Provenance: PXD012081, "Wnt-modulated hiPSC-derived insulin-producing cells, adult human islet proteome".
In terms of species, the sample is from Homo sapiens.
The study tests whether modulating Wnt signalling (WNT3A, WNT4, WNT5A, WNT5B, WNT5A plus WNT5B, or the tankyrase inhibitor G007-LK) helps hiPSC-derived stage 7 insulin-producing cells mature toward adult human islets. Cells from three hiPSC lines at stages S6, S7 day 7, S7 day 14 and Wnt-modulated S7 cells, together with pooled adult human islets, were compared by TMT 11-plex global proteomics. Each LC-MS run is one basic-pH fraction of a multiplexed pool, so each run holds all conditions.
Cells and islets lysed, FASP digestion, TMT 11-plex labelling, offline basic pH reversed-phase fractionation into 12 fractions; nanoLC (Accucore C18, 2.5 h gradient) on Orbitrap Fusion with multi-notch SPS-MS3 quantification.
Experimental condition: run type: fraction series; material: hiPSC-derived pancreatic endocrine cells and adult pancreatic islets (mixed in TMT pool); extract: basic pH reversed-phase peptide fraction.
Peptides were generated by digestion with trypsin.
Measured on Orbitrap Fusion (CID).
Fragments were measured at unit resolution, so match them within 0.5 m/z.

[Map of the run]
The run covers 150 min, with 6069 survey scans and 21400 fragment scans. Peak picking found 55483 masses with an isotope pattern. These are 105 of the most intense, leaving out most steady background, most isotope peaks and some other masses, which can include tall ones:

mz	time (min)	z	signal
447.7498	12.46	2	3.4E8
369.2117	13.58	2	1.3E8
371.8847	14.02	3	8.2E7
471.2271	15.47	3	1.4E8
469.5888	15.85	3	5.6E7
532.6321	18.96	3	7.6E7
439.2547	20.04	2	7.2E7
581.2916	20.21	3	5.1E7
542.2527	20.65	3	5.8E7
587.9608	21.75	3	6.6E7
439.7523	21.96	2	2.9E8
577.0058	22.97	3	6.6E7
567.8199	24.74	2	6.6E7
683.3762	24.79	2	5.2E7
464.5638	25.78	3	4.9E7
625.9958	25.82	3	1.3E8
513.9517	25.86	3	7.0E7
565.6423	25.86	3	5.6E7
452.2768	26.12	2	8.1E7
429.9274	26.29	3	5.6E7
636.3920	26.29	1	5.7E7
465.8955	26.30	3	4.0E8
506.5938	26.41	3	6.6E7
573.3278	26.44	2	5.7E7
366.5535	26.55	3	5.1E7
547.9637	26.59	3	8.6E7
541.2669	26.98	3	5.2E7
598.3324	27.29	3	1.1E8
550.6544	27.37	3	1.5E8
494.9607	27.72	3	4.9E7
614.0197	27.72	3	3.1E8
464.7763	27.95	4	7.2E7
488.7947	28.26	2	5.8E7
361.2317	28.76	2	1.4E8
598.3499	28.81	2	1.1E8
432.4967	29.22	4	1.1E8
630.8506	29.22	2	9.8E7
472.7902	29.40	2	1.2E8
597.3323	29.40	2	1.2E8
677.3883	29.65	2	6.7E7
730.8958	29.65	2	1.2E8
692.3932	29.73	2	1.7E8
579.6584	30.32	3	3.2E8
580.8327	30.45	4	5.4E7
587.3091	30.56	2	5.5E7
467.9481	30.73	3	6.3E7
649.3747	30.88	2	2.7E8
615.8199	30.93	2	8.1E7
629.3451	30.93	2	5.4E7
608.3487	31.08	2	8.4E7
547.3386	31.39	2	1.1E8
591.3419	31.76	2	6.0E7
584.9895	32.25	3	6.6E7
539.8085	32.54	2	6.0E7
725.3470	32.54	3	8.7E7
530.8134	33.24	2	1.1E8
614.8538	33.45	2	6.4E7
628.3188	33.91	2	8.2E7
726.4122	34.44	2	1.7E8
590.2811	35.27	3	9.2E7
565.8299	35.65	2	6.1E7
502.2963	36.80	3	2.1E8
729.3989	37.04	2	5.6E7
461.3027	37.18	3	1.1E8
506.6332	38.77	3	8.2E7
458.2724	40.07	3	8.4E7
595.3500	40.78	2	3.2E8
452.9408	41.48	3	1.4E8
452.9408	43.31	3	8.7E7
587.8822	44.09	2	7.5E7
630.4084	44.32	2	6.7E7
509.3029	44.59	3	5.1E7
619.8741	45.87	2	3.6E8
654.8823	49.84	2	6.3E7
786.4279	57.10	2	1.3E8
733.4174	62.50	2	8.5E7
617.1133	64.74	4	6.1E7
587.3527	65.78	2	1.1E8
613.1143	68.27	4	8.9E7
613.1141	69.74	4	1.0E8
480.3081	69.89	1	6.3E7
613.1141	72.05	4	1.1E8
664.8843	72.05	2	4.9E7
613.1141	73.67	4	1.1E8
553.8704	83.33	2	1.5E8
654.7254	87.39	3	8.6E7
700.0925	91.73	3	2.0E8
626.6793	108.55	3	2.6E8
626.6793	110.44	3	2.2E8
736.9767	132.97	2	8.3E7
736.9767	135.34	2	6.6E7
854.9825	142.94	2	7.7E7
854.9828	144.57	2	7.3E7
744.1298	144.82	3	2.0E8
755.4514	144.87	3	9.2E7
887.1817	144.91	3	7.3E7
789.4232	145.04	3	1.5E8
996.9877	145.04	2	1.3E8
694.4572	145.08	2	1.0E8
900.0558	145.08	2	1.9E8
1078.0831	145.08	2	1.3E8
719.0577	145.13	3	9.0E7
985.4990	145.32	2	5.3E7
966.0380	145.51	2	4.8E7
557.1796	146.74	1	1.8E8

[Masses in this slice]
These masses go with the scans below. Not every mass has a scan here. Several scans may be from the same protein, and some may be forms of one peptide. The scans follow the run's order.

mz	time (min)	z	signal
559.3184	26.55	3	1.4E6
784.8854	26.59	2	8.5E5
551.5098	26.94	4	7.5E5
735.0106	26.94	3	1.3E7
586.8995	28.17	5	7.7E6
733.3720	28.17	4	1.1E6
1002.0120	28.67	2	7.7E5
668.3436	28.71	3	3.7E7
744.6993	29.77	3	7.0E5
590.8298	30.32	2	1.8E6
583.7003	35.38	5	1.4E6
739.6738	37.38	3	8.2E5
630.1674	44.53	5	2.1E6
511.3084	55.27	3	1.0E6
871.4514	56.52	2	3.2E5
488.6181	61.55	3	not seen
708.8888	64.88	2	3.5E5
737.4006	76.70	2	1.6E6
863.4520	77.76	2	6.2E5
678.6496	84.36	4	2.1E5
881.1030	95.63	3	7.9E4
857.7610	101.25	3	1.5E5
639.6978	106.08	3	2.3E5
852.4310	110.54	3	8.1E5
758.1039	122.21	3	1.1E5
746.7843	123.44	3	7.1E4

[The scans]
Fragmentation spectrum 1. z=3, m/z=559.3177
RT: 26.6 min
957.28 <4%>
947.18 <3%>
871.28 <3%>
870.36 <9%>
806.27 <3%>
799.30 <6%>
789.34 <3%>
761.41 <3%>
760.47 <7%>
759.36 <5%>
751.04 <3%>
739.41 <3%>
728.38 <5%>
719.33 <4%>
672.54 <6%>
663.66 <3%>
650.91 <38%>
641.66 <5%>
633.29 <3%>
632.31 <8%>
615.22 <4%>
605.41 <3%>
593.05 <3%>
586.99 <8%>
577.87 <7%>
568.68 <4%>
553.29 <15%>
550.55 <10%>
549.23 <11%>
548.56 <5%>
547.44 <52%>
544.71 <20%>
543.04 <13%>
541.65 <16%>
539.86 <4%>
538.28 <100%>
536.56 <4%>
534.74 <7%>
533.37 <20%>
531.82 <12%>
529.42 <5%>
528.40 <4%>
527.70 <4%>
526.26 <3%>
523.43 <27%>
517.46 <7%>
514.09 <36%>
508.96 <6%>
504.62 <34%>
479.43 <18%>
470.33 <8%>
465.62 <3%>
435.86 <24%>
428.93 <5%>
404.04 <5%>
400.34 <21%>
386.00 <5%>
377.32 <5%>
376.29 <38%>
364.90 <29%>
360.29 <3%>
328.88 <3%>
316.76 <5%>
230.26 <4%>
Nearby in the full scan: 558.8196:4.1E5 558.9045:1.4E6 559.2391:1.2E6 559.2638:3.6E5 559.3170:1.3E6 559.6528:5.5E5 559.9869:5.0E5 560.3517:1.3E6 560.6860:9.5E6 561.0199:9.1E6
Identified fragments: b(5)++ at 364.90 | y(1) at 376.29 | y(1) isotope at 377.32 | b(6)++ at 400.34 | b(7)++ at 435.86 | b(8)-H2O++ at 470.33 | b(8)++ at 479.43 | y(2) at 504.62 | b(9)-H2O++ at 514.09 | prec-H2O+++ at 553.29 | b(4) at 615.22 | y(3) at 632.31 | y(3) isotope at 633.29 | b(11)++ at 650.91 | y(4) at 719.33 | b(5) at 728.38 | b(6) at 799.30 | b(7) at 870.36 | b(7) isotope at 871.28
Sequence: (+229.16)-GAQELAASSQQK(+229.16)
Chance of being right: 99%

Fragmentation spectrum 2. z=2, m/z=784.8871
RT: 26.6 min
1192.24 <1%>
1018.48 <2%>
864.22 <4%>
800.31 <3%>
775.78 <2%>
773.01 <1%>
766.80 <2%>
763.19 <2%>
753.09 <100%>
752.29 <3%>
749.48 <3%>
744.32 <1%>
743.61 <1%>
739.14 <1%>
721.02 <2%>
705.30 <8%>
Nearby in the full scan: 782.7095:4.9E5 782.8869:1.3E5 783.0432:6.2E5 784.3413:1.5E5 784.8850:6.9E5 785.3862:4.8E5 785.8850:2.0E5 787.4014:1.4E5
Identified fragments: y(6) at 705.30 | b(5) at 749.48 | b(6) at 864.22 | y(9) at 1018.48
Sequence: (+229.16)-M(+15.99)SSPTDASVIC(+57.02)R
Chance of being right: 90%

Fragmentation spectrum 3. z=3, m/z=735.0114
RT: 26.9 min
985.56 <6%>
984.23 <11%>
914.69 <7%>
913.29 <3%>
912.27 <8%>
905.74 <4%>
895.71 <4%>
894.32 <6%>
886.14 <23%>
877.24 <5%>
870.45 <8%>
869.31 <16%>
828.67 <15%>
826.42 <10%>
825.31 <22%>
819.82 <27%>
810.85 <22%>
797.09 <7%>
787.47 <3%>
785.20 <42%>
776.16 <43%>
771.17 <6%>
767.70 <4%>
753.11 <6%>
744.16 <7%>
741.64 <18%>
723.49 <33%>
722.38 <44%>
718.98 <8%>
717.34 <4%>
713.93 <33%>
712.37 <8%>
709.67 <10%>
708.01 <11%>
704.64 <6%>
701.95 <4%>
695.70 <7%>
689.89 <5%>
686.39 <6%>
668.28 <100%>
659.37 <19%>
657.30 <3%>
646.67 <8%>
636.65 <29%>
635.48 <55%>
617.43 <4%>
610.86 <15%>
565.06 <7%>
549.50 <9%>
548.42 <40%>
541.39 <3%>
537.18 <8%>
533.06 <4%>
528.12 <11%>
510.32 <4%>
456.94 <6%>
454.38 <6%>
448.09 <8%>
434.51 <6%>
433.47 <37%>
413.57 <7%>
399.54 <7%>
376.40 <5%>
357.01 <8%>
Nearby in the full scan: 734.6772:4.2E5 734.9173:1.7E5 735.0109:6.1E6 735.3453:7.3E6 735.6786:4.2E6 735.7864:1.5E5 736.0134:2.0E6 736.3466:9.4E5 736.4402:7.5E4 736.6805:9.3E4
Identified fragments: b(5)++ at 357.01 | y(1) at 376.40 | y(2) at 433.47 | y(2) isotope at 434.51 | b(2) at 454.38 | b(3) at 541.39 | y(3) at 548.42 | y(3) isotope at 549.50 | y(4) at 635.48 | y(4) isotope at 636.65 | y(9)++ at 646.67 | b(10)++ at 668.28 | y(10)++ at 689.89 | b(5) at 712.37 | y(5) at 722.38 | b(11)++ at 741.64 | b(12)++ at 785.20 | b(13)-NH3++ or b(13)-H2O++ at 819.82 | b(6) at 825.31 | b(6) isotope at 826.42 | b(13)++ at 828.67 | y(6) at 869.31 | y(6) isotope at 870.45 | b(14)++ at 886.14 | y(7) at 984.23
Sequence: (+229.16)-SHSGNISC(+57.02)M(+15.99)DFSSN(+0.98)GK(+229.16)
Chance of being right: 99%

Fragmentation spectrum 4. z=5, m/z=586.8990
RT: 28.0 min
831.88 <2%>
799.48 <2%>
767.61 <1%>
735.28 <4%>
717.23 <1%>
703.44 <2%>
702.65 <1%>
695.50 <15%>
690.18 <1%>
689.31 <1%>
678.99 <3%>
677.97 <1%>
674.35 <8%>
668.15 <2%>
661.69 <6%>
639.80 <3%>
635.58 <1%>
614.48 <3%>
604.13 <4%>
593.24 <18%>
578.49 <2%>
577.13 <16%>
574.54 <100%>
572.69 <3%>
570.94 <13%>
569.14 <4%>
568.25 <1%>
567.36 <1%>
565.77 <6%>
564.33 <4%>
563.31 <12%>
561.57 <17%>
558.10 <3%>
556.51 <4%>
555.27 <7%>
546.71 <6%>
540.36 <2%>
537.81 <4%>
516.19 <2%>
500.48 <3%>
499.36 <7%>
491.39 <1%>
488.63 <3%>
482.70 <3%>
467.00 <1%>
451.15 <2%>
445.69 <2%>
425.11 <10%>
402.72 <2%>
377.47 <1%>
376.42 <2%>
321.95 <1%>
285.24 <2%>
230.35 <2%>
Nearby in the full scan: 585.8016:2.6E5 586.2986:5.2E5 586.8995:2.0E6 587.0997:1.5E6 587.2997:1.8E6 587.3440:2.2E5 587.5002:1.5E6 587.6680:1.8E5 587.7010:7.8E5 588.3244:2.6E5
Identified fragments: y(3)++ at 425.11 | b(3) at 563.31 | b(3) isotope at 564.33 | y(11)+++ at 695.50
Sequence: (+229.16)-M(+15.99)ADFHK(+229.16)EEM(+15.99)DDQDK(+229.16)DK(+229.16)
Chance of being right: 99%

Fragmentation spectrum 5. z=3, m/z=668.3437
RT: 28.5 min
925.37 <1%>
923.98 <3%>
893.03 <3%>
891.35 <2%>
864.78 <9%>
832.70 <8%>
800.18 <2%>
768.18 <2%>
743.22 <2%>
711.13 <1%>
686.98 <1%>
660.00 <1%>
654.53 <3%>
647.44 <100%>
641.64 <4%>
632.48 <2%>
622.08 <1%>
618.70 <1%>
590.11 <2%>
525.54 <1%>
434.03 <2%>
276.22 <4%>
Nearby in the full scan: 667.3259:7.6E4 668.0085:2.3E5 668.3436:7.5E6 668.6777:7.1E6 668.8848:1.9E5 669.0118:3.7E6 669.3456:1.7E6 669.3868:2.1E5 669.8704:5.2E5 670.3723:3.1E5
Identified fragments: y(2) at 276.22 | b(10)++ at 864.78
Sequence: (+229.16)-K(+229.16)SM(+15.99)YEEEINETR
Chance of being right: 90%

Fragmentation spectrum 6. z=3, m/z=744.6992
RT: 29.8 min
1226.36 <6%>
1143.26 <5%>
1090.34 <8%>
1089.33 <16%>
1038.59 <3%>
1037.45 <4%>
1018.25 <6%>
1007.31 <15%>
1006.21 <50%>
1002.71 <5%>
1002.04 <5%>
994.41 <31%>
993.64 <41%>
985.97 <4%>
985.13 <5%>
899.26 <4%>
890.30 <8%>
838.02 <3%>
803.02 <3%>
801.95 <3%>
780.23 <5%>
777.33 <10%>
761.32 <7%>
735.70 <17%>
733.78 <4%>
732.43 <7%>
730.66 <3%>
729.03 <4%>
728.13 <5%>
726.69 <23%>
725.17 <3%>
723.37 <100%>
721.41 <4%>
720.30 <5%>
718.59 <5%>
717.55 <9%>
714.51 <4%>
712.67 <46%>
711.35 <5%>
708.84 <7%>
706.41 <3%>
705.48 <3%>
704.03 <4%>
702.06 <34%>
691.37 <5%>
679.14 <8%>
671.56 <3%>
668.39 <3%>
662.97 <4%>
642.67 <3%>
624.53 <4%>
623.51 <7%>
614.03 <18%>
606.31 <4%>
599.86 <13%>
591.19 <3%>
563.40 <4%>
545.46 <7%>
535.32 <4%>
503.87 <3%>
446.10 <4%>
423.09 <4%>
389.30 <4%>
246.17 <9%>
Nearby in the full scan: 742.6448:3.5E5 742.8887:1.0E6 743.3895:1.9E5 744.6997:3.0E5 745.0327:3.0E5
Identified fragments: y(2) at 246.17 | b(10)++ at 614.03 | y(13)++ at 671.56 | b(5)-H2O at 702.06 | b(12)-H2O++ at 717.55 | b(5) at 720.30 | b(12)++ at 726.69 | y(14)++ at 728.13 | b(6) at 777.33 | y(8) at 780.23 | b(7) at 890.30 | b(18)++ at 993.64 | y(10) at 1006.21 | y(10) isotope at 1007.31 | b(8) at 1018.25 | b(9) at 1089.33 | b(9) isotope at 1090.34 | y(11) at 1143.26 | b(10) at 1226.36
Sequence: (+229.16)-SFAANGIQAHPESSTGSDAR
Chance of being right: 99%

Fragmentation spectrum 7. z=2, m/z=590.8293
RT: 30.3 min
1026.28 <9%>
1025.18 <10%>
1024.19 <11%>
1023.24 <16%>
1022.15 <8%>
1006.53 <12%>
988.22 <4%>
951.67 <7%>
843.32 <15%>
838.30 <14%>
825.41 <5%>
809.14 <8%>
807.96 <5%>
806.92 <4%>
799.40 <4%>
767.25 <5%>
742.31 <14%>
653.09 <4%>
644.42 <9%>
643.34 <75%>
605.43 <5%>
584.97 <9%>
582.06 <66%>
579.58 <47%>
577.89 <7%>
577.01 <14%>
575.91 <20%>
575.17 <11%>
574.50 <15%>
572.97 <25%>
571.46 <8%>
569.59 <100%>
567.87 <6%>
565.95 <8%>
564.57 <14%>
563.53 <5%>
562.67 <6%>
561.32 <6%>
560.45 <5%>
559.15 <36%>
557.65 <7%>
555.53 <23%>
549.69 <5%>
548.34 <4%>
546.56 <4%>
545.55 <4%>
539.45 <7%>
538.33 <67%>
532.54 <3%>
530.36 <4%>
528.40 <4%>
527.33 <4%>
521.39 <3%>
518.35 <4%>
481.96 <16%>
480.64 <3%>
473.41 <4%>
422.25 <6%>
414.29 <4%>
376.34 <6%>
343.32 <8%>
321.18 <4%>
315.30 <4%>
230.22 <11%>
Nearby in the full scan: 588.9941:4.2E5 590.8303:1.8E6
Identified fragments: a(1) at 315.30 | y(2)-NH3 at 321.18 | b(1) at 343.32 | b(2) at 414.29 | b(3) at 528.40 | y(4) at 538.33 | y(4) isotope at 539.45 | prec-H2O++ at 582.06 | b(4) at 643.34 | b(4) isotope at 644.42 | b(5) at 742.31 | y(6) at 767.25 | b(6)-H2O at 825.41 | y(7) at 838.30 | b(6) at 843.32 | b(7) at 1006.53
Sequence: (+229.16)-LANDVTYR
Chance of being right: 99%

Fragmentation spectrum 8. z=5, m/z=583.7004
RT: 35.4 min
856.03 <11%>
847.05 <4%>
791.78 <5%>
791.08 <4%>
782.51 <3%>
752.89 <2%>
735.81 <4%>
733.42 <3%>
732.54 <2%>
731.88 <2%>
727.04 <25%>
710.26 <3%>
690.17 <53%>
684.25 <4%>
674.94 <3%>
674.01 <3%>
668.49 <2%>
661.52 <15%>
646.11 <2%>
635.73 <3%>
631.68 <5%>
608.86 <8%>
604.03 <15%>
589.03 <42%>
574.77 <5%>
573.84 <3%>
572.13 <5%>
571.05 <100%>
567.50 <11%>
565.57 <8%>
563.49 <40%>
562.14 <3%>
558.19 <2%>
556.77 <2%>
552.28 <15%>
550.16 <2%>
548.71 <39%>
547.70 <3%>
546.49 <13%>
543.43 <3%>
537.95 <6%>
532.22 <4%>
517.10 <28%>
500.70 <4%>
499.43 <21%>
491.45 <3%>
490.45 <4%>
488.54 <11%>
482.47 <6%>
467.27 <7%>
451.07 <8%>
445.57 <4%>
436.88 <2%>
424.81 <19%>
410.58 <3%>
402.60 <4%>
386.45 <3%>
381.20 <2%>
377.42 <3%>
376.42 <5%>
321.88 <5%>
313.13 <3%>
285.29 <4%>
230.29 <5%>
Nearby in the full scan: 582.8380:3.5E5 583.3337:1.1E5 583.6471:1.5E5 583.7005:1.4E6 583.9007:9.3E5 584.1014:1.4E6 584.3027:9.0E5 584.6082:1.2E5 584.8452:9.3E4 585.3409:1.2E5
Identified fragments: y(1) at 376.42 | b(8)+++ at 488.54 | y(5)++ at 546.49 | b(3) at 563.49 | y(10)+++ at 571.05 | y(6)++ at 604.03 | y(7)++ at 661.52 | y(11)+++ at 690.17 | b(4) at 710.26 | y(8)++ at 727.04 | y(10)++ at 856.03
Sequence: (+229.16)-M(+15.99)ADFHK(+229.16)EEMDDQDK(+229.16)DK(+229.16)
Chance of being right: 99%

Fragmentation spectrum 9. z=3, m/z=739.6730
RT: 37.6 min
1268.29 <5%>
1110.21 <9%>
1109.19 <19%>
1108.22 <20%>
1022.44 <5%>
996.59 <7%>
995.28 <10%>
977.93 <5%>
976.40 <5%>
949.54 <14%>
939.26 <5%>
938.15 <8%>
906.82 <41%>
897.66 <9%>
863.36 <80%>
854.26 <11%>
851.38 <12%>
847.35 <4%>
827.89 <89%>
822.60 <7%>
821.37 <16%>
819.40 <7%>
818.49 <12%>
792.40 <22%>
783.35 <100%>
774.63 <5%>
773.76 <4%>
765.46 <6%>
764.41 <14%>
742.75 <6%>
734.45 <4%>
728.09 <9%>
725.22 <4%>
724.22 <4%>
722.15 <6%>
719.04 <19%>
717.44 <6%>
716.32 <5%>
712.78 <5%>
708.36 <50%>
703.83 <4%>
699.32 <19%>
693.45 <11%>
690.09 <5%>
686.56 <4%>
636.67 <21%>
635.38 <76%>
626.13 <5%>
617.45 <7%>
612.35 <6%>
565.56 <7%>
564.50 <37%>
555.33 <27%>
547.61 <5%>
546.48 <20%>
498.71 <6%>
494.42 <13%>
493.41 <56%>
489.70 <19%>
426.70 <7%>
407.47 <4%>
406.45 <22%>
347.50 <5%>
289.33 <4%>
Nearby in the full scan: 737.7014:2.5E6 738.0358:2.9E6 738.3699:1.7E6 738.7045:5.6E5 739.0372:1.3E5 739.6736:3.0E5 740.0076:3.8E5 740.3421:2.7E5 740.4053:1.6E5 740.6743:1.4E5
Identified fragments: y(3) at 406.45 | y(3) isotope at 407.47 | y(4) at 493.41 | y(4) isotope at 494.42 | y(5) at 564.50 | y(5) isotope at 565.56 | y(6)-H2O at 617.45 | y(6) at 635.38 | b(11)-H2O++ at 690.09 | b(4) at 693.45 | y(7)-NH3 at 717.44 | y(7) at 734.45 | b(5) at 764.41 | b(5) isotope at 765.46 | b(14)-H2O++ at 818.49 | y(8) at 821.37 | b(6) at 851.38 | b(15)-H2O++ at 854.26 | b(15)++ at 863.36 | b(16)-H2O++ at 897.66 | b(16)++ at 906.82 | y(9) at 949.54
Sequence: (+229.16)-C(+57.02)GVM(+15.99)ASSGLC(+57.02)QSVAASC(+57.02)AR
Chance of being right: 99%

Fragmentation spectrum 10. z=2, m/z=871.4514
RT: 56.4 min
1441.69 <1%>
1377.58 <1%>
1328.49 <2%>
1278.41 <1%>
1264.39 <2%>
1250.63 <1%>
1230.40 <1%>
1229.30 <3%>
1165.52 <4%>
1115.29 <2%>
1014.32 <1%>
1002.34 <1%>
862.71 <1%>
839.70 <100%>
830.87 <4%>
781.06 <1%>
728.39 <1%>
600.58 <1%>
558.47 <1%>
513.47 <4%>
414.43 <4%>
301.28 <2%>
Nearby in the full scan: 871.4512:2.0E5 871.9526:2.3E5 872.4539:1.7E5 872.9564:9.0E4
Identified fragments: b(2) at 414.43 | b(3) at 513.47 | b(5) at 728.39 | y(10) at 1229.30 | y(10) isotope at 1230.40
Sequence: (+229.16)-ALVSQC(+57.02)NLYM(+15.99)AAR
Chance of being right: 90%

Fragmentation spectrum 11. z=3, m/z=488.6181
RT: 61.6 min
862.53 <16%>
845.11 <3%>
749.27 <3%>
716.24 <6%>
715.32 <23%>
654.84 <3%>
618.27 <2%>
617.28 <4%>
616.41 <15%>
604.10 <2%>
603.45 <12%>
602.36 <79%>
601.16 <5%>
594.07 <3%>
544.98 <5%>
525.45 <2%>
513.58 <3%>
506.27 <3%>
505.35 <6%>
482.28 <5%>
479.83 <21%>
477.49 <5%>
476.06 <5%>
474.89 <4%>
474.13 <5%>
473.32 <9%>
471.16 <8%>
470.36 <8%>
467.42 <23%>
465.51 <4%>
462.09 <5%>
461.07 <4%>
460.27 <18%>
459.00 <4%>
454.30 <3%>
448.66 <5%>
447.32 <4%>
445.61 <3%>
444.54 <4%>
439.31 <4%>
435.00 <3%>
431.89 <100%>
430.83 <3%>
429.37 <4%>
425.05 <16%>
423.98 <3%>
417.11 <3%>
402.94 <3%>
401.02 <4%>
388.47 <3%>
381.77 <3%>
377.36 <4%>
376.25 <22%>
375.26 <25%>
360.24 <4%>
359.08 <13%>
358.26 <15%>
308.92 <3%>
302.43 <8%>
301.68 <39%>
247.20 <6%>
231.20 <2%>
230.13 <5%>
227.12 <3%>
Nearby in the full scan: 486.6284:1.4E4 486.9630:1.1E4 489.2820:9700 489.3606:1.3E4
Identified fragments: y(3)++ at 301.68 | b(4)++ or y(1)-H2O at 358.26 | y(4)++ at 375.26 | y(1) at 376.25 | y(1) isotope at 377.36 | y(5)++ at 425.05 | b(5)++ at 431.89 | y(2) at 505.35 | y(2) isotope at 506.27 | y(3) at 602.36 | y(3) isotope at 603.45 | b(3) at 616.41 | b(3) isotope at 617.28 | b(4) at 715.32 | b(4) isotope at 716.24 | b(5) at 862.53
Sequence: (+229.16)-C(+57.02)IIVM(+15.99)PEK(+229.16)
Chance of being right: 98%

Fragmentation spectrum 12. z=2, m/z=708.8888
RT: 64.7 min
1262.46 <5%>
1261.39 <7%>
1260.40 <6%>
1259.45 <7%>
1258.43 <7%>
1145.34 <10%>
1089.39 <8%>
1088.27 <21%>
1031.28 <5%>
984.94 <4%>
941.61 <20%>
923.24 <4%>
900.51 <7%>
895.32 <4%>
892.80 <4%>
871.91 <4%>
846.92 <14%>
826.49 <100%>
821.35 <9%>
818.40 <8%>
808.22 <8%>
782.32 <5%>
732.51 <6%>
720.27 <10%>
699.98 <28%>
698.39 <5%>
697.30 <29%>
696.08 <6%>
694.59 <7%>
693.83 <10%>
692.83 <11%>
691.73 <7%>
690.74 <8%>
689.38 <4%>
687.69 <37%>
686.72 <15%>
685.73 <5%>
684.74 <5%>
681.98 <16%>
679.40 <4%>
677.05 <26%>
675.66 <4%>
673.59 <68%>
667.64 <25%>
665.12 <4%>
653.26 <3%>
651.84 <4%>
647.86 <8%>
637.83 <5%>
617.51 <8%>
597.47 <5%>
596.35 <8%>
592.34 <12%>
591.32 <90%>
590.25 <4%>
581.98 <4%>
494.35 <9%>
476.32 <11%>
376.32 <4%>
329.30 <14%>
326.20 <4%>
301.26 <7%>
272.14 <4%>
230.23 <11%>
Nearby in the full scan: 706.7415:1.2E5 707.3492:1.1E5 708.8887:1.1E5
Identified fragments: y(2) at 272.14 | a(1) at 301.26 | b(1) at 329.30 | b(2) at 476.32 | b(3) at 591.32 | b(3) isotope at 592.34 | y(5) at 596.35 | y(6)-H2O at 679.40 | y(6) at 697.30 | y(6) isotope at 698.39 | prec-H2O++ at 699.98 | b(4) at 720.27 | b(5) at 821.35 | y(7) at 826.49 | b(6)-H2O at 900.51 | y(8) at 941.61 | y(9) at 1088.27 | y(9) isotope at 1089.39
Sequence: (+229.16)-VFN(+0.98)ETPINPR
Chance of being right: 99%

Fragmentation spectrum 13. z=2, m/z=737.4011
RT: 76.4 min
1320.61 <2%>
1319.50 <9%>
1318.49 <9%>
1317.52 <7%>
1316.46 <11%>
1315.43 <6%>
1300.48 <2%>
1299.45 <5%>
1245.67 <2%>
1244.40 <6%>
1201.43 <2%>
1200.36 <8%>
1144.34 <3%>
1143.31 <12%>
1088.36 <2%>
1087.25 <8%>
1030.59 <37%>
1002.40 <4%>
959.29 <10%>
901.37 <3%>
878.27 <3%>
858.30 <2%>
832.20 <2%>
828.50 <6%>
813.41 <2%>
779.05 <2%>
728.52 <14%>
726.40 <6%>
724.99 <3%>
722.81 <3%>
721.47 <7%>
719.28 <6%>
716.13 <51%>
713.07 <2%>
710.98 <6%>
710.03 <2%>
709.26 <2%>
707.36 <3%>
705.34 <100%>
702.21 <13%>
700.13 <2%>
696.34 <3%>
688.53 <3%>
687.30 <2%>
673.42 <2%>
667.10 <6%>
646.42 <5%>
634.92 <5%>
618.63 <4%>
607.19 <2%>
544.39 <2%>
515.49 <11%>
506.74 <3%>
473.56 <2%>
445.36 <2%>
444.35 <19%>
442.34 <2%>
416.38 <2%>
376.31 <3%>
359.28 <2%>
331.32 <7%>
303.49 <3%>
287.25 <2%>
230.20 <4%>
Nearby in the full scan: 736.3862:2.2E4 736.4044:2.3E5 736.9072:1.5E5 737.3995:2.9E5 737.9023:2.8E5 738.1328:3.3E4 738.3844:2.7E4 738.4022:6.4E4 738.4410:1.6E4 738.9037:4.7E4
Identified fragments: y(2) at 331.32 | y(6)++ at 416.38 | y(3) at 444.35 | y(3) isotope at 445.36 | b(2) at 515.49 | y(5) at 702.21 | prec-H2O++ at 728.52 | y(6)-H2O at 813.41 | b(5) at 901.37 | y(7) at 959.29 | a(6) at 1002.40 | b(6) at 1030.59 | b(7) at 1143.31 | b(7) isotope at 1144.34 | b(8) at 1299.45 | b(8) isotope at 1300.48
Sequence: (+229.16)-REQEEELRR
Chance of being right: 98%

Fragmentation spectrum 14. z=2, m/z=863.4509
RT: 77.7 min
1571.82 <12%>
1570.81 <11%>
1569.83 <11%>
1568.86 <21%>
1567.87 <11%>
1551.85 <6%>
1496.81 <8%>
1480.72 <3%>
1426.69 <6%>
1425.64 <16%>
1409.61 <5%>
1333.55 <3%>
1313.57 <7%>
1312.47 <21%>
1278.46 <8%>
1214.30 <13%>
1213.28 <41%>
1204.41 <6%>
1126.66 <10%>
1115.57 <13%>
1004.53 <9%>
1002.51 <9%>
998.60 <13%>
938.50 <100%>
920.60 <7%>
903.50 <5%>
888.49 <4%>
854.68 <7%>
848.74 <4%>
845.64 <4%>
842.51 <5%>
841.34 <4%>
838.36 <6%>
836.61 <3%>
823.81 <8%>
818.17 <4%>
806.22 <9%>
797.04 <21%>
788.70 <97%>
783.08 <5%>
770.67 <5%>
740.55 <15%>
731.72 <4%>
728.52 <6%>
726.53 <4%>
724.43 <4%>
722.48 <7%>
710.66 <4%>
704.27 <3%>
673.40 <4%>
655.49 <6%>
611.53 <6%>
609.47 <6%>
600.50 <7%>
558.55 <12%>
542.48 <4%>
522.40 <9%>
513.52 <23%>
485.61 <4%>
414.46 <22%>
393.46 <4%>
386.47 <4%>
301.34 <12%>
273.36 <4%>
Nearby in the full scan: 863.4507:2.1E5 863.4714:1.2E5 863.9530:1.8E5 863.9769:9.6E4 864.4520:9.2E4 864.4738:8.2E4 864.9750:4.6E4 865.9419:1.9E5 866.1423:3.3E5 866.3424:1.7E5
Compared with scan 10, the neutral mass is about 16.00 Da lighter. The peaks in common include that scan's b(2), b(3) and b(5). Moved by the same mass: scan 10's y(10) to 1213.28.
Identified fragments: a(1) at 273.36 | b(1) at 301.34 | a(2) at 386.47 | b(2) at 414.46 | a(3) at 485.61 | b(3) at 513.52 | b(4) at 600.50 | y(5) at 611.53 | b(5)-H2O at 710.66 | y(6) at 724.43 | b(5) at 728.52 | y(7) at 838.36 | prec-H2O++ at 854.68 | b(6) at 888.49 | y(8) at 998.60 | b(7) at 1002.51 | b(8) at 1115.57 | y(9) at 1126.66 | y(10) at 1213.28 | y(10) isotope at 1214.30 | y(11) at 1312.47 | y(11) isotope at 1313.57 | b(10) at 1409.61 | y(12) at 1425.64 | y(12) isotope at 1426.69 | b(11) at 1480.72 | b(12) at 1551.85
Sequence: (+229.16)-ALVSQC(+57.02)NLYMAAR
Chance of being right: 99%

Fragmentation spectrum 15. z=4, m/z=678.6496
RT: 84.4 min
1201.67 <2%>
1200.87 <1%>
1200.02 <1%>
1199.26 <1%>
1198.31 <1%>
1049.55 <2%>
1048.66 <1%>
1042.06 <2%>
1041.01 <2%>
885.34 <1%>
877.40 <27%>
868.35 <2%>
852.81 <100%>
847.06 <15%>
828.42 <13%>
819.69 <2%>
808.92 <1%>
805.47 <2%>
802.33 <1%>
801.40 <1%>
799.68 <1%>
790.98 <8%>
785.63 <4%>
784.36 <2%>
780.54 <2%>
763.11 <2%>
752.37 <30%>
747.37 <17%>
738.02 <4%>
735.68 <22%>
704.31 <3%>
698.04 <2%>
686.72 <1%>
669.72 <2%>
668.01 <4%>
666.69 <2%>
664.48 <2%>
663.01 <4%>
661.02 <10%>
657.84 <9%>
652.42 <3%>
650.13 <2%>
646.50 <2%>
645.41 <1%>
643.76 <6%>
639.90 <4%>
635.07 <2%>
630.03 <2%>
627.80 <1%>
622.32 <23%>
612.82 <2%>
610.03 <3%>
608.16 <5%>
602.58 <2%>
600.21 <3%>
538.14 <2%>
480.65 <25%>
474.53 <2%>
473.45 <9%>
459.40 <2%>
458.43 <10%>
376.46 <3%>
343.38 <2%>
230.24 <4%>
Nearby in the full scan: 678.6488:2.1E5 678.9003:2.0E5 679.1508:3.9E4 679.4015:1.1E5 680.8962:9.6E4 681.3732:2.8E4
Identified fragments: y(1) at 376.46 | b(2) or y(8)+++ at 458.43 | y(2) at 473.45 | y(2) isotope at 474.53 | y(4)++ at 480.65 | y(5)++ at 538.14 | y(10)+++ at 610.03 | b(6)++ at 622.32 | b(12)+++ at 704.31 | y(9)++ at 735.68 | b(13)+++ at 747.37 | y(13)+++ at 752.37 | b(4) at 784.36 | b(11)++ at 877.40
Sequence: (+229.16)-LDYYTK(+229.16)PQGLDK(+229.16)EPK(+229.16)
Chance of being right: 99%

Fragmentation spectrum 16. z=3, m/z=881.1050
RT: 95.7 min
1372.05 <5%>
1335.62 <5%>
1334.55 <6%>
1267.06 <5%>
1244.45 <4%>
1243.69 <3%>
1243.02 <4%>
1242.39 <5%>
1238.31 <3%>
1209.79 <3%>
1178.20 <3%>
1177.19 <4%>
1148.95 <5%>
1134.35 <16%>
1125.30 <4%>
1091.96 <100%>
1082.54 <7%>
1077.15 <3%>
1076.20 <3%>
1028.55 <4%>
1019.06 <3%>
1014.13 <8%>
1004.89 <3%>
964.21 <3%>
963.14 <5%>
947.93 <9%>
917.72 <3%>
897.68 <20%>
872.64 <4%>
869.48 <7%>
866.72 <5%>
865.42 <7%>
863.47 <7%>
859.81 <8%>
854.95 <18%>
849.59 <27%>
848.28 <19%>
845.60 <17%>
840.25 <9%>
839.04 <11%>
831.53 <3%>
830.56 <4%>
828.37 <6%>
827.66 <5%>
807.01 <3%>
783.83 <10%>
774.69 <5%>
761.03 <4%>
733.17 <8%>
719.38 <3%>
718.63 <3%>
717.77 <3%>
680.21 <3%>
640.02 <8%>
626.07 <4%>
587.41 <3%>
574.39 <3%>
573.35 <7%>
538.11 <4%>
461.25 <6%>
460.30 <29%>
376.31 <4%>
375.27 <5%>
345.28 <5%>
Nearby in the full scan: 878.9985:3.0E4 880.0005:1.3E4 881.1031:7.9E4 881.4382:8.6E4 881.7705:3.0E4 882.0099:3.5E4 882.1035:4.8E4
Identified fragments: b(1) at 345.28 | y(3) at 375.27 | b(2) at 460.30 | b(2) isotope at 461.25 | y(5) at 587.41 | b(9)++ at 733.17 | b(10)++ at 783.83 | y(7) at 848.28 | b(12)++ at 897.68 | b(13)++ at 947.93 | b(6) at 1028.55 | y(17)++ at 1091.96 | b(16)++ at 1134.35
Sequence: (+229.16)-DDPGK(+229.16)GSYWTIDTC(+57.02)PDISR
Chance of being right: 99%

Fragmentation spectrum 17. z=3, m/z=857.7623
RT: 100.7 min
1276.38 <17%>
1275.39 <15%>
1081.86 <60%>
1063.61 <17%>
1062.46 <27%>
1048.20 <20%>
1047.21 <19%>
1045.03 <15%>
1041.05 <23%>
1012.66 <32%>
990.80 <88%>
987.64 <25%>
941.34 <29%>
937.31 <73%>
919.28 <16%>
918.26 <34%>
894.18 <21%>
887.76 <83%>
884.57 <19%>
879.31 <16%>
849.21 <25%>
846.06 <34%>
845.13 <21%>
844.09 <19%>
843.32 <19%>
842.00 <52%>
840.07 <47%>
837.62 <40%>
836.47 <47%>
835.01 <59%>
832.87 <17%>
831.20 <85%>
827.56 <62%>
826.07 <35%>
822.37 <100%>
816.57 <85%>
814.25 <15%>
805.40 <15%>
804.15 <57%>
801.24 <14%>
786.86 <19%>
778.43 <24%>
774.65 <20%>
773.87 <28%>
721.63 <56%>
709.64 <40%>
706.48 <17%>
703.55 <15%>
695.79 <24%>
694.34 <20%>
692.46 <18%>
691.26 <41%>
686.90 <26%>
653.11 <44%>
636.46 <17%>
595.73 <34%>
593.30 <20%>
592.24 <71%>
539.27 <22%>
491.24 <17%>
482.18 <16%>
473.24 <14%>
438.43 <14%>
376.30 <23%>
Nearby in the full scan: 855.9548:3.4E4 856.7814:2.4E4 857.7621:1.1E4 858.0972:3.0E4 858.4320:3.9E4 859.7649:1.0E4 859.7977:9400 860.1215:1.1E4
Identified fragments: nothing assigned
Sequence: not identified

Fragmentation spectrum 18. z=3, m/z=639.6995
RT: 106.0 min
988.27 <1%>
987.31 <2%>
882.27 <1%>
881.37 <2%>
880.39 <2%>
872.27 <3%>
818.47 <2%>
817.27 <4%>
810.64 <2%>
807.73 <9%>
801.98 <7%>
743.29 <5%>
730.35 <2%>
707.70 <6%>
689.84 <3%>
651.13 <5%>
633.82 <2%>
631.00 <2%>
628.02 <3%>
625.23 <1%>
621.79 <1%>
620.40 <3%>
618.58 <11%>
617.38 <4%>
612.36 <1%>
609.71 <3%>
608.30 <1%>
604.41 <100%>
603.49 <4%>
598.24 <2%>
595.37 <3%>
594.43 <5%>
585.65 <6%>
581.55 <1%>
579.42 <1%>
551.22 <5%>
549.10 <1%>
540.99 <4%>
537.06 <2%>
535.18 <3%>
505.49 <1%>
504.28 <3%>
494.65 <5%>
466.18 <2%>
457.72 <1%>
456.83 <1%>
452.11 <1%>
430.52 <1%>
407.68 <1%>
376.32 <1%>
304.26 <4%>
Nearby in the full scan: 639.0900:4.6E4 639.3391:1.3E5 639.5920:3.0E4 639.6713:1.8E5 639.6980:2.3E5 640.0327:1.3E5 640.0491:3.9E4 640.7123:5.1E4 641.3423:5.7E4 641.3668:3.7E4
Identified fragments: y(2) at 304.26 | y(4) at 504.28 | y(5) at 617.38 | b(10)++ at 651.13 | b(11)++ at 707.70 | b(13)++ at 807.73 | b(14)++ at 872.27
Sequence: (+229.16)-RIIC(+57.02)SAGLSLLAEER
Chance of being right: 99%

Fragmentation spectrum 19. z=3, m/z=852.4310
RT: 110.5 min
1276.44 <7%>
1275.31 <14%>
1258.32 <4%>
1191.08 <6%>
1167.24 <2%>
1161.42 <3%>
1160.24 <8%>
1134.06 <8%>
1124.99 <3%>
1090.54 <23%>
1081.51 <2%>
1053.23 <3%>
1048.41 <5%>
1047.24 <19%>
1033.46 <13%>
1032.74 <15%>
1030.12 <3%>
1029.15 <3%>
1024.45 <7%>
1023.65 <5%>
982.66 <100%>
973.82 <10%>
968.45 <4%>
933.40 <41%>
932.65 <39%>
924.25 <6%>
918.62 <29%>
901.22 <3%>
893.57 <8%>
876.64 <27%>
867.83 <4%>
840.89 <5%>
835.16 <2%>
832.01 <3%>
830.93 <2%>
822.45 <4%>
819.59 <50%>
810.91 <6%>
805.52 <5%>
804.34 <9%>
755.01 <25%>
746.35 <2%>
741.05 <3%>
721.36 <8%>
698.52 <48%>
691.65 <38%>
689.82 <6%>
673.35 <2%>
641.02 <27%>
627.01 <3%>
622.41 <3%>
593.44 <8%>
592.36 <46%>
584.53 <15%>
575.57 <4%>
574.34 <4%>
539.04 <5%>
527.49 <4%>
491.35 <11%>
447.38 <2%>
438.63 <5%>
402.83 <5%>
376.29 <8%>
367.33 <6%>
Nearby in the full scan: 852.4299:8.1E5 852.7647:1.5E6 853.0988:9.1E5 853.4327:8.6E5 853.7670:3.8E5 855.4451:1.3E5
Identified fragments: b(1) at 367.33 | y(3) at 376.29 | y(4) at 491.35 | y(5)-H2O at 574.34 | b(9)++ at 584.53 | y(5) at 592.36 | y(5) isotope at 593.44 | b(4) at 622.41 | b(10)++ at 641.02 | y(6)-H2O at 673.35 | y(6) at 691.65 | b(11)++ at 698.52 | b(5) at 721.36 | b(12)++ at 755.01 | y(7) at 804.34 | y(7) isotope at 805.52 | b(13)++ at 819.59 | b(6) at 822.45 | y(14)++ at 832.01 | b(14)++ at 876.64 | b(7) at 893.57 | y(8) at 918.62 | b(15)++ at 933.40 | b(16)-H2O++ at 973.82 | b(16)++ at 982.66 | b(17)++ at 1033.46 | b(18)++ at 1090.54
Sequence: (+229.16)-HPSAVTAC(+57.02)NLDLENLVTDSNR
Chance of being right: 99%

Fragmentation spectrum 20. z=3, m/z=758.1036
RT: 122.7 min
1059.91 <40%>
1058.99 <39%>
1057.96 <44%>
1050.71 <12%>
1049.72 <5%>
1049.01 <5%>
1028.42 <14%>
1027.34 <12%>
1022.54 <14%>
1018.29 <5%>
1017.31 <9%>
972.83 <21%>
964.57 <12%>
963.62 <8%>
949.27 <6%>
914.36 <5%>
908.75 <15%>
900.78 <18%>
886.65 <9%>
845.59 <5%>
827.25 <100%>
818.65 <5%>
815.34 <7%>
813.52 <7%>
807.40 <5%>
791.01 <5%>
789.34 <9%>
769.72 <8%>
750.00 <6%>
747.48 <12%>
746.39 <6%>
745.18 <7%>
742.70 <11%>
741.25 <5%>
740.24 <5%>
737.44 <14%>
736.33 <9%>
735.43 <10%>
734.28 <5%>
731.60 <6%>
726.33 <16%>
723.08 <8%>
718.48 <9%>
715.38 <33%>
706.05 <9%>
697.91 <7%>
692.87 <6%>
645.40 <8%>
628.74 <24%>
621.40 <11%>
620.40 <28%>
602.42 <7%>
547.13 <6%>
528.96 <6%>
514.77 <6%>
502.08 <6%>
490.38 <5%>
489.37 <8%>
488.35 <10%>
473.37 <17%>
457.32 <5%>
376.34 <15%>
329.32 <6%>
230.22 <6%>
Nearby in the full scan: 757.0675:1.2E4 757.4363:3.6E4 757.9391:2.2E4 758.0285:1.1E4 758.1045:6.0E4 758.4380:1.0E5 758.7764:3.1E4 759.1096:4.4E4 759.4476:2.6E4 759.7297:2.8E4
Identified fragments: b(1) at 329.32 | y(1) at 376.34 | b(2) at 457.32 | y(2) at 473.37 | y(3)-H2O at 602.42 | y(3) at 620.40 | y(3) isotope at 621.40 | y(6)++ at 628.74 | y(7)++ at 692.87 | y(4)-NH3 at 718.48 | y(4) at 735.43 | y(8)++ at 742.70 | b(9)++ at 769.72 | b(5) at 789.34 | b(10)++ at 827.25 | b(11)++ at 900.78 | y(11)++ at 908.75 | b(12)++ at 949.27 | y(12)-H2O++ at 963.62 | y(12)++ at 972.83
Sequence: (+229.16)-VQGFQVEYK(+229.16)DFPK(+229.16)
Chance of being right: 99%

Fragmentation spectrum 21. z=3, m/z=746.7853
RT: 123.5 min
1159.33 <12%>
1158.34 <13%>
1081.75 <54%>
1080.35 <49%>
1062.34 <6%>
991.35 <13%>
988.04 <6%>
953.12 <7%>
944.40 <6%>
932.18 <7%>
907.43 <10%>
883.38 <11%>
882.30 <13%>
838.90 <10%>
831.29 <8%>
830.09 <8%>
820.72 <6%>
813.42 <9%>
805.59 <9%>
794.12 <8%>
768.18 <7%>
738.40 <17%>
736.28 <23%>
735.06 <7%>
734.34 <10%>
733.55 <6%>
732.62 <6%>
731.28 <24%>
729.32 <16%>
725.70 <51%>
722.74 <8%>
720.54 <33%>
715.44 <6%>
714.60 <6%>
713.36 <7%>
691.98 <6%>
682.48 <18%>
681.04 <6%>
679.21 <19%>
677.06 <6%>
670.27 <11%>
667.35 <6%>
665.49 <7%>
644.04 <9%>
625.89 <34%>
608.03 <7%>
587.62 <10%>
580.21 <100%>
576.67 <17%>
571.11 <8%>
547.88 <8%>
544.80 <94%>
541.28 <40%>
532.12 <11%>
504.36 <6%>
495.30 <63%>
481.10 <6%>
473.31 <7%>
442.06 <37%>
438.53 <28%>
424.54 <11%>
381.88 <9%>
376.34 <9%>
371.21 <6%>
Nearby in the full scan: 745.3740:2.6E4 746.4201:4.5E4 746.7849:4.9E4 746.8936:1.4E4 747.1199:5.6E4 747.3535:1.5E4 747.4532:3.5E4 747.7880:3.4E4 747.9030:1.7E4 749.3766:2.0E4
Identified fragments: y(8)++ at 541.28 | b(8)++ at 544.80 | y(9)++ at 576.67 | b(9)++ at 580.21 | y(10)++ at 625.89 | b(11)++ at 679.21 | y(11)++ at 682.48 | y(5)-NH3 at 768.18 | y(6) at 882.30 | y(8) at 1080.35 | b(9) at 1158.34 | b(9) isotope at 1159.33
Sequence: (+229.16)-HSPNPLLVAPTPPALQK(+229.16)
Chance of being right: 99%

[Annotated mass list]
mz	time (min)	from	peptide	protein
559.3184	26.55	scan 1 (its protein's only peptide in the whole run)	(+229.16)-GAQELAASSQQK(+229.16)	CALCOCO1 (rests on one peptide)
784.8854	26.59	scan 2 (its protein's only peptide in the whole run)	(+229.16)-M(+15.99)SSPTDASVIC(+57.02)R	SUSD2 (rests on one peptide)
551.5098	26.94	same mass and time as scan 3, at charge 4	(+229.16)-SHSGNISC(+57.02)M(+15.99)DFSSN(+0.98)GK(+229.16)	TBL2
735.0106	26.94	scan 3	(+229.16)-SHSGNISC(+57.02)M(+15.99)DFSSN(+0.98)GK(+229.16)	TBL2
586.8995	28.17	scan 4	(+229.16)-M(+15.99)ADFHK(+229.16)EEM(+15.99)DDQDK(+229.16)DK(+229.16)	THRAP3
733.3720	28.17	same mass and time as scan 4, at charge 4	(+229.16)-M(+15.99)ADFHK(+229.16)EEM(+15.99)DDQDK(+229.16)DK(+229.16)	THRAP3
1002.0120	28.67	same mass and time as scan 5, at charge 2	(+229.16)-K(+229.16)SM(+15.99)YEEEINETR	LMNB1
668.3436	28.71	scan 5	(+229.16)-K(+229.16)SM(+15.99)YEEEINETR	LMNB1
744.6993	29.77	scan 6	(+229.16)-SFAANGIQAHPESSTGSDAR	DNTTIP2
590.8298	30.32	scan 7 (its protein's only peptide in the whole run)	(+229.16)-LANDVTYR	IGHMBP2 (rests on one peptide)
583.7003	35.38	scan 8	(+229.16)-M(+15.99)ADFHK(+229.16)EEMDDQDK(+229.16)DK(+229.16)	THRAP3
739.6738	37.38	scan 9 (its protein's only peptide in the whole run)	(+229.16)-C(+57.02)GVM(+15.99)ASSGLC(+57.02)QSVAASC(+57.02)AR	MFAP2 (rests on one peptide)
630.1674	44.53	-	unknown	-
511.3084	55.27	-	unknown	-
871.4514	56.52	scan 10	(+229.16)-ALVSQC(+57.02)NLYM(+15.99)AAR	CARS1
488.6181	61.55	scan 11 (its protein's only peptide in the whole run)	(+229.16)-C(+57.02)IIVM(+15.99)PEK(+229.16)	CBS (rests on one peptide)
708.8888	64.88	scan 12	(+229.16)-VFN(+0.98)ETPINPR	COPG1
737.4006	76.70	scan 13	(+229.16)-REQEEELRR	HDGFL2
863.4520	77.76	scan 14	(+229.16)-ALVSQC(+57.02)NLYMAAR	CARS1
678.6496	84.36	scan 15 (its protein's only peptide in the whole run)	(+229.16)-LDYYTK(+229.16)PQGLDK(+229.16)EPK(+229.16)	ANKMY2 (rests on one peptide)
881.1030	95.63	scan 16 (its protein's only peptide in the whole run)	(+229.16)-DDPGK(+229.16)GSYWTIDTC(+57.02)PDISR	FOXJ2 (rests on one peptide)
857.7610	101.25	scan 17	unknown	-
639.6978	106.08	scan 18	(+229.16)-RIIC(+57.02)SAGLSLLAEER	NTMT1
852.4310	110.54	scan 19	(+229.16)-HPSAVTAC(+57.02)NLDLENLVTDSNR	COPG1
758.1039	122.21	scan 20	(+229.16)-VQGFQVEYK(+229.16)DFPK(+229.16)	STAU1
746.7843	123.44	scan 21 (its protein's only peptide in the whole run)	(+229.16)-HSPNPLLVAPTPPALQK(+229.16)	DOT1L (rests on one peptide)

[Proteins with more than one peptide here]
- Scans 12 and 19: 2 peptides of Coatomer subunit gamma-1 (COPG1, Q9Y678). These scans cover residues 33-42 and 318-338 of its 874 residues.